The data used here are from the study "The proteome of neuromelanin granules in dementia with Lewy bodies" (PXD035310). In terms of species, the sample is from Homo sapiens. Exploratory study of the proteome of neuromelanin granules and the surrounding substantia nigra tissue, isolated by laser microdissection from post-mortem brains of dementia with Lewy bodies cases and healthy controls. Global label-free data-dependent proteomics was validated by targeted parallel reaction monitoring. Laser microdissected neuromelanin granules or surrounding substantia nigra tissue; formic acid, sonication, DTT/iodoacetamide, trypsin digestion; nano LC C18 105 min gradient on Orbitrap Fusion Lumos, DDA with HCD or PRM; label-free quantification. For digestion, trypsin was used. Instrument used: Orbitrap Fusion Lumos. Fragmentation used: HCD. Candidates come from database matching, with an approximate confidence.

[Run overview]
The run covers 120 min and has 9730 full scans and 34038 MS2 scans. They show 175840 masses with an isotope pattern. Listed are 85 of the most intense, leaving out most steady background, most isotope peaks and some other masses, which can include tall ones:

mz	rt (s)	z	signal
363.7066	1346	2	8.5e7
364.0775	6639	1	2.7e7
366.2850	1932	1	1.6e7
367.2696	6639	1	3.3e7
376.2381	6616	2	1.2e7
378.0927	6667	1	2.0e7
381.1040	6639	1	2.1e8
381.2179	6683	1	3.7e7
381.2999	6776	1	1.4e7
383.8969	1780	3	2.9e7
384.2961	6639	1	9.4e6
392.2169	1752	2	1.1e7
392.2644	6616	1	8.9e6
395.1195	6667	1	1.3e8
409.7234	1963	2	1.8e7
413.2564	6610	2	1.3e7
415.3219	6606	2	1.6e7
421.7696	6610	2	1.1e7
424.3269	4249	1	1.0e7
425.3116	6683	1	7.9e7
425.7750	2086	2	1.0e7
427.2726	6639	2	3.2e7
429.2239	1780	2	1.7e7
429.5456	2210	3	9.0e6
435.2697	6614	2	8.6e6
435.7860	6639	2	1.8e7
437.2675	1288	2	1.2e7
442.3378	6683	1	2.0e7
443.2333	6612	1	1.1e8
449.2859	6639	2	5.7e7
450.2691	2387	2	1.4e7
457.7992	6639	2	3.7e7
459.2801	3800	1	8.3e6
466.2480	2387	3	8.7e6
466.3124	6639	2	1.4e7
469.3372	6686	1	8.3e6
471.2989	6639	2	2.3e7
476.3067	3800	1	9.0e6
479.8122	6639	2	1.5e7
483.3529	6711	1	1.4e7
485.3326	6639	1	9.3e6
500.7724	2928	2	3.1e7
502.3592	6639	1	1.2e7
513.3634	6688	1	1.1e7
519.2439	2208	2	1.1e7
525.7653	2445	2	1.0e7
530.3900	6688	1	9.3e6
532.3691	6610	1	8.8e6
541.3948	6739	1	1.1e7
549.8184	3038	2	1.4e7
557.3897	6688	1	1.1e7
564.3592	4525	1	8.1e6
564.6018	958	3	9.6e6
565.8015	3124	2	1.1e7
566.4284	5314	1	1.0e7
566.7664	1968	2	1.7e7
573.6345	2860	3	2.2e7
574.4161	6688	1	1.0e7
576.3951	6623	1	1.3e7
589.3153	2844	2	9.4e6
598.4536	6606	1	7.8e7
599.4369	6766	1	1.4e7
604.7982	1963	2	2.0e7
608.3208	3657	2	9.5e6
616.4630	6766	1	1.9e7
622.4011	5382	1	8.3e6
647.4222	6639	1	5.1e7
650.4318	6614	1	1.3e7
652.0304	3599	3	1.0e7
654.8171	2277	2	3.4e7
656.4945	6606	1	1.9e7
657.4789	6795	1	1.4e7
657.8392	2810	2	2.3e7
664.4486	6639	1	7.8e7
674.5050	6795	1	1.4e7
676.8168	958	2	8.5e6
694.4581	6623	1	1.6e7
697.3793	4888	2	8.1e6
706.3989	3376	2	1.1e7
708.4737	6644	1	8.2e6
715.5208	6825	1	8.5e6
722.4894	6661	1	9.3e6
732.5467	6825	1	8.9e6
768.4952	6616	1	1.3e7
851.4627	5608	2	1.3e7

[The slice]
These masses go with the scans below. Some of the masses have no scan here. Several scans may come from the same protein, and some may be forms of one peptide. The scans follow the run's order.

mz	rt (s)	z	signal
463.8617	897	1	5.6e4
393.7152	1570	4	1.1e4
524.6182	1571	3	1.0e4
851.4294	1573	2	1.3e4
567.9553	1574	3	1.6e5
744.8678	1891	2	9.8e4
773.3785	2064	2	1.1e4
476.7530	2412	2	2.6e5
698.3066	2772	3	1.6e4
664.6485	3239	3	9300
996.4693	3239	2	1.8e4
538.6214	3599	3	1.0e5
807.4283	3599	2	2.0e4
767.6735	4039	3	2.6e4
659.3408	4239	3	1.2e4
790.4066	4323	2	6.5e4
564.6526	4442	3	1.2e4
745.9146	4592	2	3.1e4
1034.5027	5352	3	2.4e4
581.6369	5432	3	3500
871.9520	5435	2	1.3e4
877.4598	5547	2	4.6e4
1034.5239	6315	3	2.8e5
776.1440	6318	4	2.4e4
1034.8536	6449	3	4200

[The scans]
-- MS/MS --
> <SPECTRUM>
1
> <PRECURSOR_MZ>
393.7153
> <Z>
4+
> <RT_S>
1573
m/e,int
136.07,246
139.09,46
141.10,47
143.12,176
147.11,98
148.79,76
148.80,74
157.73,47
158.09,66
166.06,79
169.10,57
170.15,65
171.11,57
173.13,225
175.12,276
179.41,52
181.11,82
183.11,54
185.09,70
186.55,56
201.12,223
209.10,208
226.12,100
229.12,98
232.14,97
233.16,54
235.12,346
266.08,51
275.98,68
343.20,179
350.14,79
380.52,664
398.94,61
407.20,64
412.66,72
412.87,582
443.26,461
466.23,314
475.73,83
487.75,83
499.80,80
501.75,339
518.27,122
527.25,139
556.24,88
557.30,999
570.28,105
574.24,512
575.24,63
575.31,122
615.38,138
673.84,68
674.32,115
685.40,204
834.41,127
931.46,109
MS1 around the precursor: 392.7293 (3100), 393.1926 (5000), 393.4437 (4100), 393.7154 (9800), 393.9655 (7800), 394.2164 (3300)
Best hit: NKDTDISIKPEGVR, very likely, 90%
Annotation:
m/z 557.30: y_5
m/z 574.24: b_5
m/z 443.26: y_8(2+)
m/z 175.12: y_1
m/z 685.40: y_6
m/z 343.20: y_6(2+)
m/z 226.12: b_2-17
m/z 556.24: b_5-18
m/z 499.80: y_9(2+)
m/z 158.09: y_1-17

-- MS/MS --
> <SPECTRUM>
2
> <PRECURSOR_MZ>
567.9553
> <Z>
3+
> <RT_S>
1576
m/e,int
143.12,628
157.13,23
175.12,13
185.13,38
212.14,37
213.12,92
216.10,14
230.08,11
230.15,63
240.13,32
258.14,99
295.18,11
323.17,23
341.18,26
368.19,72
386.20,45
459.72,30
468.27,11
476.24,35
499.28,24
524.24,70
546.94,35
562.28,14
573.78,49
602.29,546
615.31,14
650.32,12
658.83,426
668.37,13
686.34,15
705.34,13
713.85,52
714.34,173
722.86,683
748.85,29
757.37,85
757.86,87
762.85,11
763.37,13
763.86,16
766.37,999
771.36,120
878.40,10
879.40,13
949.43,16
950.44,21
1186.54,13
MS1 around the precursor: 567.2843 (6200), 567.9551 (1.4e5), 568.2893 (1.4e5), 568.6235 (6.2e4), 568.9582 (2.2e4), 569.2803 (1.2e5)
Best hit: (cam)-LSQIGVENTEENRR, very likely, 85%
Annotation:
m/z 766.37: y_13(2+)
m/z 722.86: y_12(2+)
m/z 143.12: a_1
m/z 602.29: y_10(2+)
m/z 658.83: y_11(2+)
m/z 714.34: y_12-17(2+)
m/z 258.14: b_2
m/z 757.86: y_13-17(2+)
m/z 757.37: y_13-18(2+)
m/z 368.19: b_3-18
m/z 524.24: y_8(2+)
m/z 230.15: a_2
m/z 713.85: y_12-18(2+)
m/z 573.78: y_9(2+)
m/z 386.20: b_3
m/z 240.13: b_2-18
m/z 459.72: y_7(2+)
m/z 499.28: b_4
m/z 216.10: internal SQ
m/z 562.28: prec-17(3+)
m/z 175.12: y_1
m/z 1186.54: y_10-17
m/z 650.32: y_11-17(2+)

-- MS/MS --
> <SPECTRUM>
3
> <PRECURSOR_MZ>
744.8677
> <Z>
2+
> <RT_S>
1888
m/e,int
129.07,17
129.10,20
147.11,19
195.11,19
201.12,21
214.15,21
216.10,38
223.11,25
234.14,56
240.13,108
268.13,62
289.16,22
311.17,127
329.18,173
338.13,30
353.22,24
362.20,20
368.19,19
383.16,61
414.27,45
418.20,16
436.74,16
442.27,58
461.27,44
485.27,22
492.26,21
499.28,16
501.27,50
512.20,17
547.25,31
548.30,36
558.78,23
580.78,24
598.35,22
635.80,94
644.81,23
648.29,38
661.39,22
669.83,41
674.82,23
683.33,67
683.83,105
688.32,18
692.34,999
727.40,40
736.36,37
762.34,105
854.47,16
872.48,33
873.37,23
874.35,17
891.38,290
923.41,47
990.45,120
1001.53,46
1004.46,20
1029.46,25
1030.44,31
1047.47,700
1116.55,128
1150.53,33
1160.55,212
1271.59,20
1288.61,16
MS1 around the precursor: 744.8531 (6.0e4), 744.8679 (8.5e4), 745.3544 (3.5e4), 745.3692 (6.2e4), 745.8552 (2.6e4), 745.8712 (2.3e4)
Best hit: LSQIGVENTEENR, near certain, 99%
Annotation:
m/z 1047.47: y_9
m/z 891.38: y_7
m/z 1160.55: y_10
m/z 329.18: b_3
m/z 311.17: b_3-18
m/z 990.45: y_8
m/z 762.34: y_6
m/z 635.80: y_11-18(2+)
m/z 442.27: b_4
m/z 414.27: a_4
m/z 727.40: b_7
m/z 216.10: internal SQ
m/z 648.29: y_5
m/z 547.25: y_4
m/z 1030.44: y_9-17
m/z 1029.46: y_9-18
m/z 580.78: y_10(2+)
m/z 873.37: y_7-18
m/z 644.81: y_11(2+)
m/z 598.35: b_6
m/z 289.16: y_2
m/z 201.12: b_2
m/z 1271.59: y_11-17
m/z 688.32: y_12(2+)
m/z 874.35: y_7-17
m/z 1288.61: y_11
m/z 418.20: y_3
m/z 499.28: b_5

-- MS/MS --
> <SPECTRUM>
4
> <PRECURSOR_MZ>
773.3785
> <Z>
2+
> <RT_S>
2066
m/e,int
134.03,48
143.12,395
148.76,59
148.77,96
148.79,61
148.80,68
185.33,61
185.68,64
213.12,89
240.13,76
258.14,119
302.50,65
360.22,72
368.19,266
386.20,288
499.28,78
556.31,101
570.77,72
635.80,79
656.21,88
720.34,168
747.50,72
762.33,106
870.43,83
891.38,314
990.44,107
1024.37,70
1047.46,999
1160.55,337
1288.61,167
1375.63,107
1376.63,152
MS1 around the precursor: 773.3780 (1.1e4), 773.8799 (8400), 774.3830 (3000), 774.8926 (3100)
Against scan 3, this peptide measures about 57.02 Da heavier. The peaks in common include scan 3's y_6, y_7, y_8, y_9, y_10 and y_11. Moved by the same mass: scan 3's b_2 to 258.14, b_3 to 386.20, b_4 to 499.28, b_5 to 556.31.
Best hit: (cam)-LSQIGVENTEENR, very likely, 85%
Annotation:
m/z 1047.46: y_9
m/z 143.12: a_1
m/z 1160.55: y_10
m/z 891.38: y_7
m/z 386.20: b_3
m/z 368.19: b_3-18
m/z 1288.61: y_11
m/z 1376.63: y_12 isotope
m/z 258.14: b_2
m/z 990.44: y_8
m/z 1375.63: y_12
m/z 762.33: y_6
m/z 556.31: b_5
m/z 635.80: y_11-18(2+)
m/z 499.28: b_4
m/z 240.13: b_2-18

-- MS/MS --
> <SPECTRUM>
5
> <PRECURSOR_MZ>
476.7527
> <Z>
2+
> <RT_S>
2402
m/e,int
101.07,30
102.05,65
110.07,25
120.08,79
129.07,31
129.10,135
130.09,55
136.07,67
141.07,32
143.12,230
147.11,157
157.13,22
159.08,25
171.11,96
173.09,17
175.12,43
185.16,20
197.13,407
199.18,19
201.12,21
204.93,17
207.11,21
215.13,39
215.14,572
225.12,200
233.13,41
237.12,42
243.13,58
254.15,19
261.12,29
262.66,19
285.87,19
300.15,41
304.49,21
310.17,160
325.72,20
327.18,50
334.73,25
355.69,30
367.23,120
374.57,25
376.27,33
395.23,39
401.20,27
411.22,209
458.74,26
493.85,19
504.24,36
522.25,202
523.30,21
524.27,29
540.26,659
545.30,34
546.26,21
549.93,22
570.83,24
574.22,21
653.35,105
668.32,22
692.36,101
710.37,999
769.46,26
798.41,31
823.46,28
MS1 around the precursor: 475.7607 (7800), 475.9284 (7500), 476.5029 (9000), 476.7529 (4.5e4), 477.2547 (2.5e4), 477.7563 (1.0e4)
Best hit: ELGLETYK, toss-up, 50% / ELGIETYK, toss-up, 50%
These differ only by I and L, which have the same mass.
Annotation for the first candidate:
m/z 710.37: y_6
m/z 540.26: y_4
m/z 215.14: a_2
m/z 143.12: internal LG-28
m/z 411.22: y_3
m/z 522.25: y_4-18
m/z 225.12: b_2-18
m/z 310.17: y_2
m/z 147.11: y_1
m/z 129.10: y_1-18
m/z 653.35: y_5
m/z 692.36: y_6-18
m/z 171.11: internal LG
m/z 136.07: imm(Y)
m/z 102.05: a_1
m/z 243.13: b_2
m/z 130.09: y_1-17
m/z 327.18: y_5(2+)
m/z 300.15: b_3
m/z 395.23: b_4-18
m/z 355.69: y_6(2+)
m/z 823.46: y_7
m/z 401.20: internal GLET

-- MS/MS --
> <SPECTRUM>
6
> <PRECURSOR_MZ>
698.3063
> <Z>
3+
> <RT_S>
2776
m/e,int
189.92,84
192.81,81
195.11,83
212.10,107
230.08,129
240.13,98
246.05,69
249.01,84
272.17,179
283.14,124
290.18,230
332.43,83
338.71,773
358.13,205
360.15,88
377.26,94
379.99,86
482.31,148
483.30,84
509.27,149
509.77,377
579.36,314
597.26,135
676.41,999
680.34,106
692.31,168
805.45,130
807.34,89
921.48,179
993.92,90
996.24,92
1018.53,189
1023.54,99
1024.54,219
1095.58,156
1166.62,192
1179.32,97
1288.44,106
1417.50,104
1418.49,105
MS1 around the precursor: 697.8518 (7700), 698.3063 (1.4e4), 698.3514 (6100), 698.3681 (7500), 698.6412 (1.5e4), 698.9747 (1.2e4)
Best hit: (cam)-GDQPAASGDSDDDEPPPLPR, toss-up, 40%
Annotation:
m/z 676.41: y_6
m/z 338.71: y_6(2+)
m/z 579.36: y_5
m/z 290.18: y_5(2+)
m/z 358.13: b_3
m/z 272.17: y_2
m/z 692.31: prec-18(3+)
m/z 482.31: y_4
m/z 597.26: b_6
m/z 805.45: y_7
m/z 230.08: b_2
m/z 1288.44: b_13
m/z 1418.49: b_14 isotope
m/z 1417.50: b_14
m/z 240.13: internal PAA
m/z 195.11: internal PP

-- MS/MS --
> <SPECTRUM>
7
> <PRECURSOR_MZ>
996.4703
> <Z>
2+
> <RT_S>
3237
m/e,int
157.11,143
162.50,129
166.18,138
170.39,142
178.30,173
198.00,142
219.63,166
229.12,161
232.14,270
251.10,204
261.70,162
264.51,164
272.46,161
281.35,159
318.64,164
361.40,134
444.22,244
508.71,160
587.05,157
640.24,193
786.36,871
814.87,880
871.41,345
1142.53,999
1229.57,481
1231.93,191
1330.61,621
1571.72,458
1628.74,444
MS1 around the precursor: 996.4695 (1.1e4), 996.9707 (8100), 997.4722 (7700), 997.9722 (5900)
Best hit: SYLGPGSTSPLETSGNPN(deam)GR, very likely, 90%
Annotation:
m/z 1142.53: y_11
m/z 814.87: y_17(2+)
m/z 786.36: y_16(2+)
m/z 1330.61: y_13
m/z 1229.57: y_12
m/z 1571.72: y_16
m/z 1628.74: y_17
m/z 871.41: y_18(2+)
m/z 232.14: y_2
m/z 444.22: y_4
m/z 251.10: b_2
m/z 157.11: y_1-18

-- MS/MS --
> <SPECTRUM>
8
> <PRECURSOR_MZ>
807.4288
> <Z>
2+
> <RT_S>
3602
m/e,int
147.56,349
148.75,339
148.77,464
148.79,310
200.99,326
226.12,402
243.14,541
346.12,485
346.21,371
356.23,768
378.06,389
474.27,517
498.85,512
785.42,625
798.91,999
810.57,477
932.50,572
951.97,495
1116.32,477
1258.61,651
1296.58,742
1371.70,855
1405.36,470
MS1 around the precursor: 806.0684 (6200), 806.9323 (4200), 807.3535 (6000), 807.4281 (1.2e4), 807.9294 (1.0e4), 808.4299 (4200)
Best hit: NKLNDLEEALQQAK, very likely, 90%
Annotation:
m/z 798.91: prec-17(2+)
m/z 1371.70: y_12
m/z 356.23: b_3
m/z 1258.61: y_11
m/z 243.14: b_2
m/z 474.27: y_4
m/z 226.12: b_2-17
m/z 346.21: y_3

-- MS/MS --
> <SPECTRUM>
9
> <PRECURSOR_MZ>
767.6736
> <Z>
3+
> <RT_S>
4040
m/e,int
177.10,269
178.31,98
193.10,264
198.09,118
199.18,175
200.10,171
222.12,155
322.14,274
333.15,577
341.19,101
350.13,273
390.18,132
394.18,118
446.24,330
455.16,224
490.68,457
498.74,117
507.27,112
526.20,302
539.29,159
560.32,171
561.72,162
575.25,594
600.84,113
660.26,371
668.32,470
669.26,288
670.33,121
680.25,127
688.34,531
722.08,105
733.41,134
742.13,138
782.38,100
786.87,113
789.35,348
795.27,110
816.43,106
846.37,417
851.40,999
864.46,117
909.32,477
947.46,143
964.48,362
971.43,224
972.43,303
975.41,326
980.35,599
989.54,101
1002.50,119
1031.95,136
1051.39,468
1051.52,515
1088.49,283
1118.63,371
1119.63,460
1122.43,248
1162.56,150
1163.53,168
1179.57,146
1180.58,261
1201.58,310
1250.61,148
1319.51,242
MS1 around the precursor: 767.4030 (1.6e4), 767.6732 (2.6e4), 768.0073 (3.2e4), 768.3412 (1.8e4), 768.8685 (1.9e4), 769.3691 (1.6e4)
Best hit: YE(cam)GSGEDGGAAAQSLYIANHAY, long shot, 35% / (cam)-YEGSGEDGGAAAQSLYIANHAY, long shot, 10% / YEGSGE(cam)DGGAAAQSLYIANHAY, long shot, 5%
Positional isomers that this scan does not fully resolve.
Annotation for the first candidate:
m/z 851.40: y_7
m/z 980.35: b_10
m/z 575.25: y_5
m/z 688.34: y_6
m/z 1051.52: y_9
m/z 909.32: b_9
m/z 1051.39: b_11
m/z 964.48: y_8
m/z 322.14: a_2
m/z 350.13: b_2
m/z 1122.43: b_12
m/z 1319.51: b_14-18
m/z 200.10: internal GAA
m/z 1162.56: y_10-17
m/z 1250.61: y_11
m/z 1179.57: y_10
m/z 947.46: y_8-17
m/z 390.18: y_3
m/z 680.25: b_6
m/z 394.18: internal ANHA
m/z 795.27: b_7

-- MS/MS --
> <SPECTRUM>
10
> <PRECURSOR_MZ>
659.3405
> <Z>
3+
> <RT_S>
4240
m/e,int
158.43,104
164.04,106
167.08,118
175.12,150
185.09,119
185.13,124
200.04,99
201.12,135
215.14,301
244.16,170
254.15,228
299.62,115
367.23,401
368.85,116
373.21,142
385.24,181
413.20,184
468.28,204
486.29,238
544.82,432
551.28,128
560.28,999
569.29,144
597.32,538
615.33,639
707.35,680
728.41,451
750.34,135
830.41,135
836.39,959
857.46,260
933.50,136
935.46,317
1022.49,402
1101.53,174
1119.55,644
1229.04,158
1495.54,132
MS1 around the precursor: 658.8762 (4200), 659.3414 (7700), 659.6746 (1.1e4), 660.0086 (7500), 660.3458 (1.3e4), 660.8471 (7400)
Best hit: (cam)-ITLTEIEPSVETTTQEK, likely, 75%
Annotation:
m/z 560.28: y_10(2+)
m/z 836.39: y_7
m/z 707.35: y_6
m/z 1119.55: y_10
m/z 615.33: b_5
m/z 597.32: b_5-18
m/z 728.41: b_6
m/z 1022.49: y_9
m/z 367.23: b_3-18
m/z 935.46: y_8
m/z 215.14: internal TL
m/z 857.46: b_7
m/z 486.29: b_4
m/z 254.15: b_2-18
m/z 468.28: b_4-18
m/z 413.20: internal EPSV
m/z 385.24: b_3
m/z 1101.53: y_10-18
m/z 244.16: a_2
m/z 185.09: internal PS
m/z 167.08: internal PS-18

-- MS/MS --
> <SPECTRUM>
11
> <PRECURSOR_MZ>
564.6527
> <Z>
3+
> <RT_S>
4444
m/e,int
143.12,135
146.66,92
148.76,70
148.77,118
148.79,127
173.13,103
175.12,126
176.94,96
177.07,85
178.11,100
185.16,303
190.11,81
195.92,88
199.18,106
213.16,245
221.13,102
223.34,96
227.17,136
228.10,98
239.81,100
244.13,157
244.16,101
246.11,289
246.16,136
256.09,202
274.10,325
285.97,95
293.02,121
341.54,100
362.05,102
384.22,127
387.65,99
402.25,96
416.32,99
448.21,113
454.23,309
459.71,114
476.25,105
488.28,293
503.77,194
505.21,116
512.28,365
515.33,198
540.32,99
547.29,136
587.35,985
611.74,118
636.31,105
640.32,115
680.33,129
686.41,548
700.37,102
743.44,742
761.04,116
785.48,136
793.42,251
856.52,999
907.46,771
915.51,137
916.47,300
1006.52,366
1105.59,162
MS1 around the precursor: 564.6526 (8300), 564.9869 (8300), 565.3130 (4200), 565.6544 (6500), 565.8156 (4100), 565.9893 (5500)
Best hit: LLH(cam)DSGLNVVVLEAR, toss-up, 50% / LLHD(cam)SGLNVVVLEAR, long shot, 15% / (cam)-LLHDSGLNVVVLEAR, long shot, 5%
Positional isomers that this scan does not fully resolve.
Annotation for the first candidate:
m/z 587.35: y_5
m/z 907.46: b_8
m/z 686.41: y_6
m/z 1006.52: b_9
m/z 454.23: b_8(2+)
m/z 488.28: y_4
m/z 793.42: b_7
m/z 503.77: b_9(2+)
m/z 1105.59: b_10
m/z 227.17: b_2
m/z 785.48: y_7
m/z 246.16: y_2
m/z 680.33: b_6
m/z 384.22: internal GLNV
m/z 175.12: y_1
m/z 199.18: a_2

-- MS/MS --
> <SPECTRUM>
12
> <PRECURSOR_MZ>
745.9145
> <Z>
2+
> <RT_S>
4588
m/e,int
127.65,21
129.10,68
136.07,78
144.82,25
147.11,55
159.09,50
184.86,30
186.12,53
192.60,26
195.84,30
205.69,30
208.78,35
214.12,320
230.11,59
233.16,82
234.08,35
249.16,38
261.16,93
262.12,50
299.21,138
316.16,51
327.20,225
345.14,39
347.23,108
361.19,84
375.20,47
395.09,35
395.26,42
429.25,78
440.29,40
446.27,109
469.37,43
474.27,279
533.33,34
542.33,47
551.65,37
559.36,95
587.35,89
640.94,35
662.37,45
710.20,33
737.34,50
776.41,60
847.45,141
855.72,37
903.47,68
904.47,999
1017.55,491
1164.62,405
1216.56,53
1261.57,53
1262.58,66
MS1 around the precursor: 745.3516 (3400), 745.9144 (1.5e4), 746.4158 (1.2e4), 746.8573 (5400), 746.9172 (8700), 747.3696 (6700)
Best hit: GGVLFIGANESVSLK, near certain, 99%
Annotation:
m/z 904.47: y_9
m/z 1017.55: y_10
m/z 1164.62: y_11
m/z 214.12: b_3
m/z 474.27: b_5
m/z 327.20: b_4
m/z 847.45: y_8
m/z 299.21: a_4
m/z 446.27: a_5
m/z 347.23: y_3
m/z 559.36: a_6
m/z 261.16: internal LF
m/z 587.35: b_6
m/z 233.16: internal LF-28
m/z 129.10: y_1-18
m/z 776.41: y_7
m/z 147.11: y_1
m/z 186.12: a_3
m/z 662.37: y_6
m/z 533.33: y_5

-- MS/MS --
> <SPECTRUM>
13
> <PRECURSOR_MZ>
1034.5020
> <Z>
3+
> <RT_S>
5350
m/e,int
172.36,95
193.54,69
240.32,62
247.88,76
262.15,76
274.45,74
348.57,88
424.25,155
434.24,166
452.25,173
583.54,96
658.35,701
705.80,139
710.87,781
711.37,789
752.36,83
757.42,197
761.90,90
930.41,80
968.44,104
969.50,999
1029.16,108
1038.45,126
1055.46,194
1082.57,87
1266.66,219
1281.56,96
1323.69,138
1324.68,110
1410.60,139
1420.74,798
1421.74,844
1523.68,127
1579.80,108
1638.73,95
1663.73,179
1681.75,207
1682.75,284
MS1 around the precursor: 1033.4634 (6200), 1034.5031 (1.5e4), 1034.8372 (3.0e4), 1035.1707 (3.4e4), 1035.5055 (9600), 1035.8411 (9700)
Best hit: EN(deam)GHVTISESPEELGTPGPSLPDVPGIESR, likely, 80%
Annotation:
m/z 969.50: y_9
m/z 1421.74: y_14 isotope
m/z 1420.74: y_14
m/z 711.37: y_14(2+) isotope
m/z 710.87: y_14(2+)
m/z 658.35: y_6
m/z 1682.75: b_16 isotope
m/z 1266.66: y_12
m/z 1681.75: b_16
m/z 757.42: y_7
m/z 1055.46: b_10
m/z 1663.73: b_16-18
m/z 452.25: internal PGPSL
m/z 705.80: b_13(2+)
m/z 1410.60: b_13
m/z 1323.69: y_13
m/z 1523.68: b_14
m/z 968.44: b_9
m/z 1281.56: b_12
m/z 1082.57: y_10
m/z 752.36: b_7
m/z 262.15: y_2

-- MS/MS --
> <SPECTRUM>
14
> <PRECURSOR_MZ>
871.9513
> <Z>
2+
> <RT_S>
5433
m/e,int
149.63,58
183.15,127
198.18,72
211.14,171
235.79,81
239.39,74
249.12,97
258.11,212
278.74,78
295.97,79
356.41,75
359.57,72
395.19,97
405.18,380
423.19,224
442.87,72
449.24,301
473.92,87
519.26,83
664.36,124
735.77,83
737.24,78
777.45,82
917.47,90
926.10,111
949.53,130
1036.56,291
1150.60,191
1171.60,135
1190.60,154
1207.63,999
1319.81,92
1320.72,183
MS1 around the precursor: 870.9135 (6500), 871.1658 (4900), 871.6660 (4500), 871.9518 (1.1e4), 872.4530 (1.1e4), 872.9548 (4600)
Best hit: SSTFIGNSTAIQELFK, very likely, 90%
Annotation:
m/z 1207.63: y_11
m/z 405.18: b_4-18
m/z 449.24: internal STFI
m/z 1036.56: y_9
m/z 423.19: b_4
m/z 258.11: b_3-18
m/z 1150.60: y_10
m/z 1320.72: y_12
m/z 1190.60: y_11-17
m/z 949.53: y_8
m/z 664.36: y_5
m/z 249.12: internal TF
m/z 395.19: a_4
m/z 777.45: y_6

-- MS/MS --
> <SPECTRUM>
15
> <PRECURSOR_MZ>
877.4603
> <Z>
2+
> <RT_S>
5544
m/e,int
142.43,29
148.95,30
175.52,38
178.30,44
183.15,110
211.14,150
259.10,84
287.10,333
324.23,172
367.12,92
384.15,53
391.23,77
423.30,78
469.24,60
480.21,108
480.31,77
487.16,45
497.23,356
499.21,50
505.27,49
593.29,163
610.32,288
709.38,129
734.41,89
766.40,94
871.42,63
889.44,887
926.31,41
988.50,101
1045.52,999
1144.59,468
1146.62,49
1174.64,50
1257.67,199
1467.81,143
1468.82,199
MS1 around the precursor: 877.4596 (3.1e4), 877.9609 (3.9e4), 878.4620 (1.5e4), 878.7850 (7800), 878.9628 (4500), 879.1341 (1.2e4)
Best hit: (cam)-NDPLLVGVPASENPFK, toss-up, 55% / ND(cam)PLLVGVPASENPFK, long shot, 15%
Positional isomers that this scan does not fully resolve.
Annotation for the first candidate:
m/z 1045.52: y_10
m/z 889.44: y_8
m/z 1144.59: y_11
m/z 497.23: b_4
m/z 287.10: b_2
m/z 610.32: b_5
m/z 1468.82: y_14 isotope
m/z 1257.67: y_12
m/z 324.23: internal PLL
m/z 593.29: b_5-17
m/z 211.14: internal PL
m/z 1467.81: y_14
m/z 709.38: b_6
m/z 183.15: internal PL-28
m/z 480.21: b_4-17
m/z 988.50: y_9
m/z 766.40: b_7
m/z 367.12: b_3-17
m/z 734.41: y_14(2+)
m/z 259.10: a_2
m/z 423.30: internal PLLV
m/z 480.31: internal PLLVG
m/z 391.23: y_3
m/z 871.42: y_8-18
m/z 469.24: a_4
m/z 384.15: b_3
m/z 499.21: internal PASEN
m/z 505.27: y_4

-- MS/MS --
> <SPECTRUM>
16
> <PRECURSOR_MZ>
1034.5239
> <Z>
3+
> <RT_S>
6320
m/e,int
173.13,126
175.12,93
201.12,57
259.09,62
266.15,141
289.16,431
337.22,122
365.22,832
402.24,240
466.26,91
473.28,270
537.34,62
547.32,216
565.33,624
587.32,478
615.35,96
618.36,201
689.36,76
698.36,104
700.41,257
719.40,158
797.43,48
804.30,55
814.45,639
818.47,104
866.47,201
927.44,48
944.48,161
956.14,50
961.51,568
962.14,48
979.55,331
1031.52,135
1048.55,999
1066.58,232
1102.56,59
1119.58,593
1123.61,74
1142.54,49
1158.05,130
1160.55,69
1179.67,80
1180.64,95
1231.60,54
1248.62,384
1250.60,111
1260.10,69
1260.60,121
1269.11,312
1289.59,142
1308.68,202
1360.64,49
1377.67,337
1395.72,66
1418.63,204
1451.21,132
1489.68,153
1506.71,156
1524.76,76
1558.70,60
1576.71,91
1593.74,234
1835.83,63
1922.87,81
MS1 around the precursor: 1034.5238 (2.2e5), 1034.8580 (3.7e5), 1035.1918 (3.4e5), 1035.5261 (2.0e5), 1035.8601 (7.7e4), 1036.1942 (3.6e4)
Best hit: TVPPAVPGVTFLSGGQSEEEASFNLNAINR, near certain, 99%
Annotation:
m/z 1048.55: y_9
m/z 365.22: internal VPPA
m/z 814.45: y_7
m/z 565.33: b_6
m/z 1119.58: y_10
m/z 961.51: y_8
m/z 587.32: y_5
m/z 289.16: y_2
m/z 1248.62: y_11
m/z 1377.67: y_12
m/z 1269.11: y_24(2+)
m/z 473.28: y_4
m/z 700.41: y_6
m/z 402.24: y_3
m/z 1593.74: y_14
m/z 1066.58: b_11
m/z 547.32: b_6-18
m/z 719.40: b_8
m/z 1506.71: y_13
m/z 1489.68: y_13-17
m/z 266.15: internal PPA
m/z 1031.52: y_9-17
m/z 1451.21: y_28(2+)
m/z 173.13: a_2
m/z 1260.60: y_24-17(2+)
m/z 818.47: b_9
m/z 615.35: internal PGVTFL
m/z 175.12: y_1
m/z 466.26: b_5
m/z 1576.71: y_14-17
m/z 1922.87: y_18
m/z 1179.67: b_12
m/z 1260.10: y_24-18(2+)
m/z 1835.83: y_17
m/z 259.09: internal EE
m/z 537.34: a_6
m/z 1102.56: y_10-17
m/z 201.12: b_2
m/z 1231.60: y_11-17
m/z 1142.54: y_21(2+)
m/z 1360.64: y_12-17
m/z 797.43: y_7-17

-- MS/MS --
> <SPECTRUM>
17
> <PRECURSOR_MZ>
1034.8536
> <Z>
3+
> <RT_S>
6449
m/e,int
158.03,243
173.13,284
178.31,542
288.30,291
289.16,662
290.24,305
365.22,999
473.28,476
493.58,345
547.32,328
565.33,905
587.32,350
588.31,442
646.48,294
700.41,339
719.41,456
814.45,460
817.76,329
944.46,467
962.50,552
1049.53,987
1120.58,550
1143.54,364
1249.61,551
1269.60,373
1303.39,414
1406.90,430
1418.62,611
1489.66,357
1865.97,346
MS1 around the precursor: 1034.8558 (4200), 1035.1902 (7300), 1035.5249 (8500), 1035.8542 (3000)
Best hit: TVPPAVPGVTFLSGGQSEEEASFN(deam)LNAINR, long shot, 35% / TVPPAVPGVTFLSGGQSEEEASFNLN(deam)AINR, long shot, 15%
Positional isomers that this scan does not fully resolve.
Annotation for the first candidate:
m/z 365.22: internal VPPA
m/z 1049.53: y_9
m/z 565.33: b_6
m/z 289.16: y_2
m/z 962.50: y_8
m/z 1249.61: y_11
m/z 1120.58: y_10
m/z 473.28: y_4
m/z 719.41: b_8
m/z 1269.60: y_24(2+)
m/z 587.32: y_5
m/z 700.41: y_6
m/z 547.32: b_6-18
m/z 173.13: a_2

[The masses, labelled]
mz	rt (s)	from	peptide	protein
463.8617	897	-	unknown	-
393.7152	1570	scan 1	NKDTDISIKPEGVR	RTN1
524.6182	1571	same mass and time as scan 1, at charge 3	NKDTDISIKPEGVR	RTN1
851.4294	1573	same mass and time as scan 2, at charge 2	(cam)-LSQIGVENTEENRR	ALDOC
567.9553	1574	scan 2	(cam)-LSQIGVENTEENRR	ALDOC
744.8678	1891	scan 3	LSQIGVENTEENR	ALDOC
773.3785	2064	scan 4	(cam)-LSQIGVENTEENR	ALDOC
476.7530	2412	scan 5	ELGLETYK (I or L uncertain)	MAOB (or a close relative)
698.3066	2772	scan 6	(cam)-GDQPAASGDSDDDEPPPLPR (only a guess)	PGRMC1, if the peptide is right
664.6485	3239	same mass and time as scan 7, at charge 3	SYLGPGSTSPLETSGNPN(deam)GR	SLC6A17
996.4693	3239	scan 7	SYLGPGSTSPLETSGNPN(deam)GR	SLC6A17
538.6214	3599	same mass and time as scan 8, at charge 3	NKLNDLEEALQQAK	KRT2 (or a close relative)
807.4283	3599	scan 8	NKLNDLEEALQQAK	KRT2 (or a close relative)
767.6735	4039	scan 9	YE(cam)GSGEDGGAAAQSLYIANHAY (only a guess)	ALDOC, if the peptide is right
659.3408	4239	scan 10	(cam)-ITLTEIEPSVETTTQEK (uncertain)	RTN1, if the peptide is right
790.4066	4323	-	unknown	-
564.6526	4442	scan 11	LLH(cam)DSGLNVVVLEAR (uncertain)	MAOB, if the peptide is right
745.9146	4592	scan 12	GGVLFIGANESVSLK	MPI
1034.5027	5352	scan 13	EN(deam)GHVTISESPEELGTPGPSLPDVPGIESR (uncertain)	RTN1, if the peptide is right
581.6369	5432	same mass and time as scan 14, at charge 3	SSTFIGNSTAIQELFK	TUBB3
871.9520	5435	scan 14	SSTFIGNSTAIQELFK	TUBB3
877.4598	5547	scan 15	(cam)-NDPLLVGVPASENPFK (uncertain)	GNG7, if the peptide is right
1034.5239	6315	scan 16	TVPPAVPGVTFLSGGQSEEEASFNLNAINR	ALDOC
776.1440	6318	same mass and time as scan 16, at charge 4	TVPPAVPGVTFLSGGQSEEEASFNLNAINR	ALDOC
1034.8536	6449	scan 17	TVPPAVPGVTFLSGGQSEEEASFN(deam)LNAINR (only a guess)	ALDOC, if the peptide is right

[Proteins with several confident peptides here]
- Scans 2, 3, 4 and 16: 3 peptides of Fructose-bisphosphate aldolase C (ALDOC, P09972). These scans cover residues 44-57 and 260-289 of its 364 residues. Scans 9 and 17 may belong here too.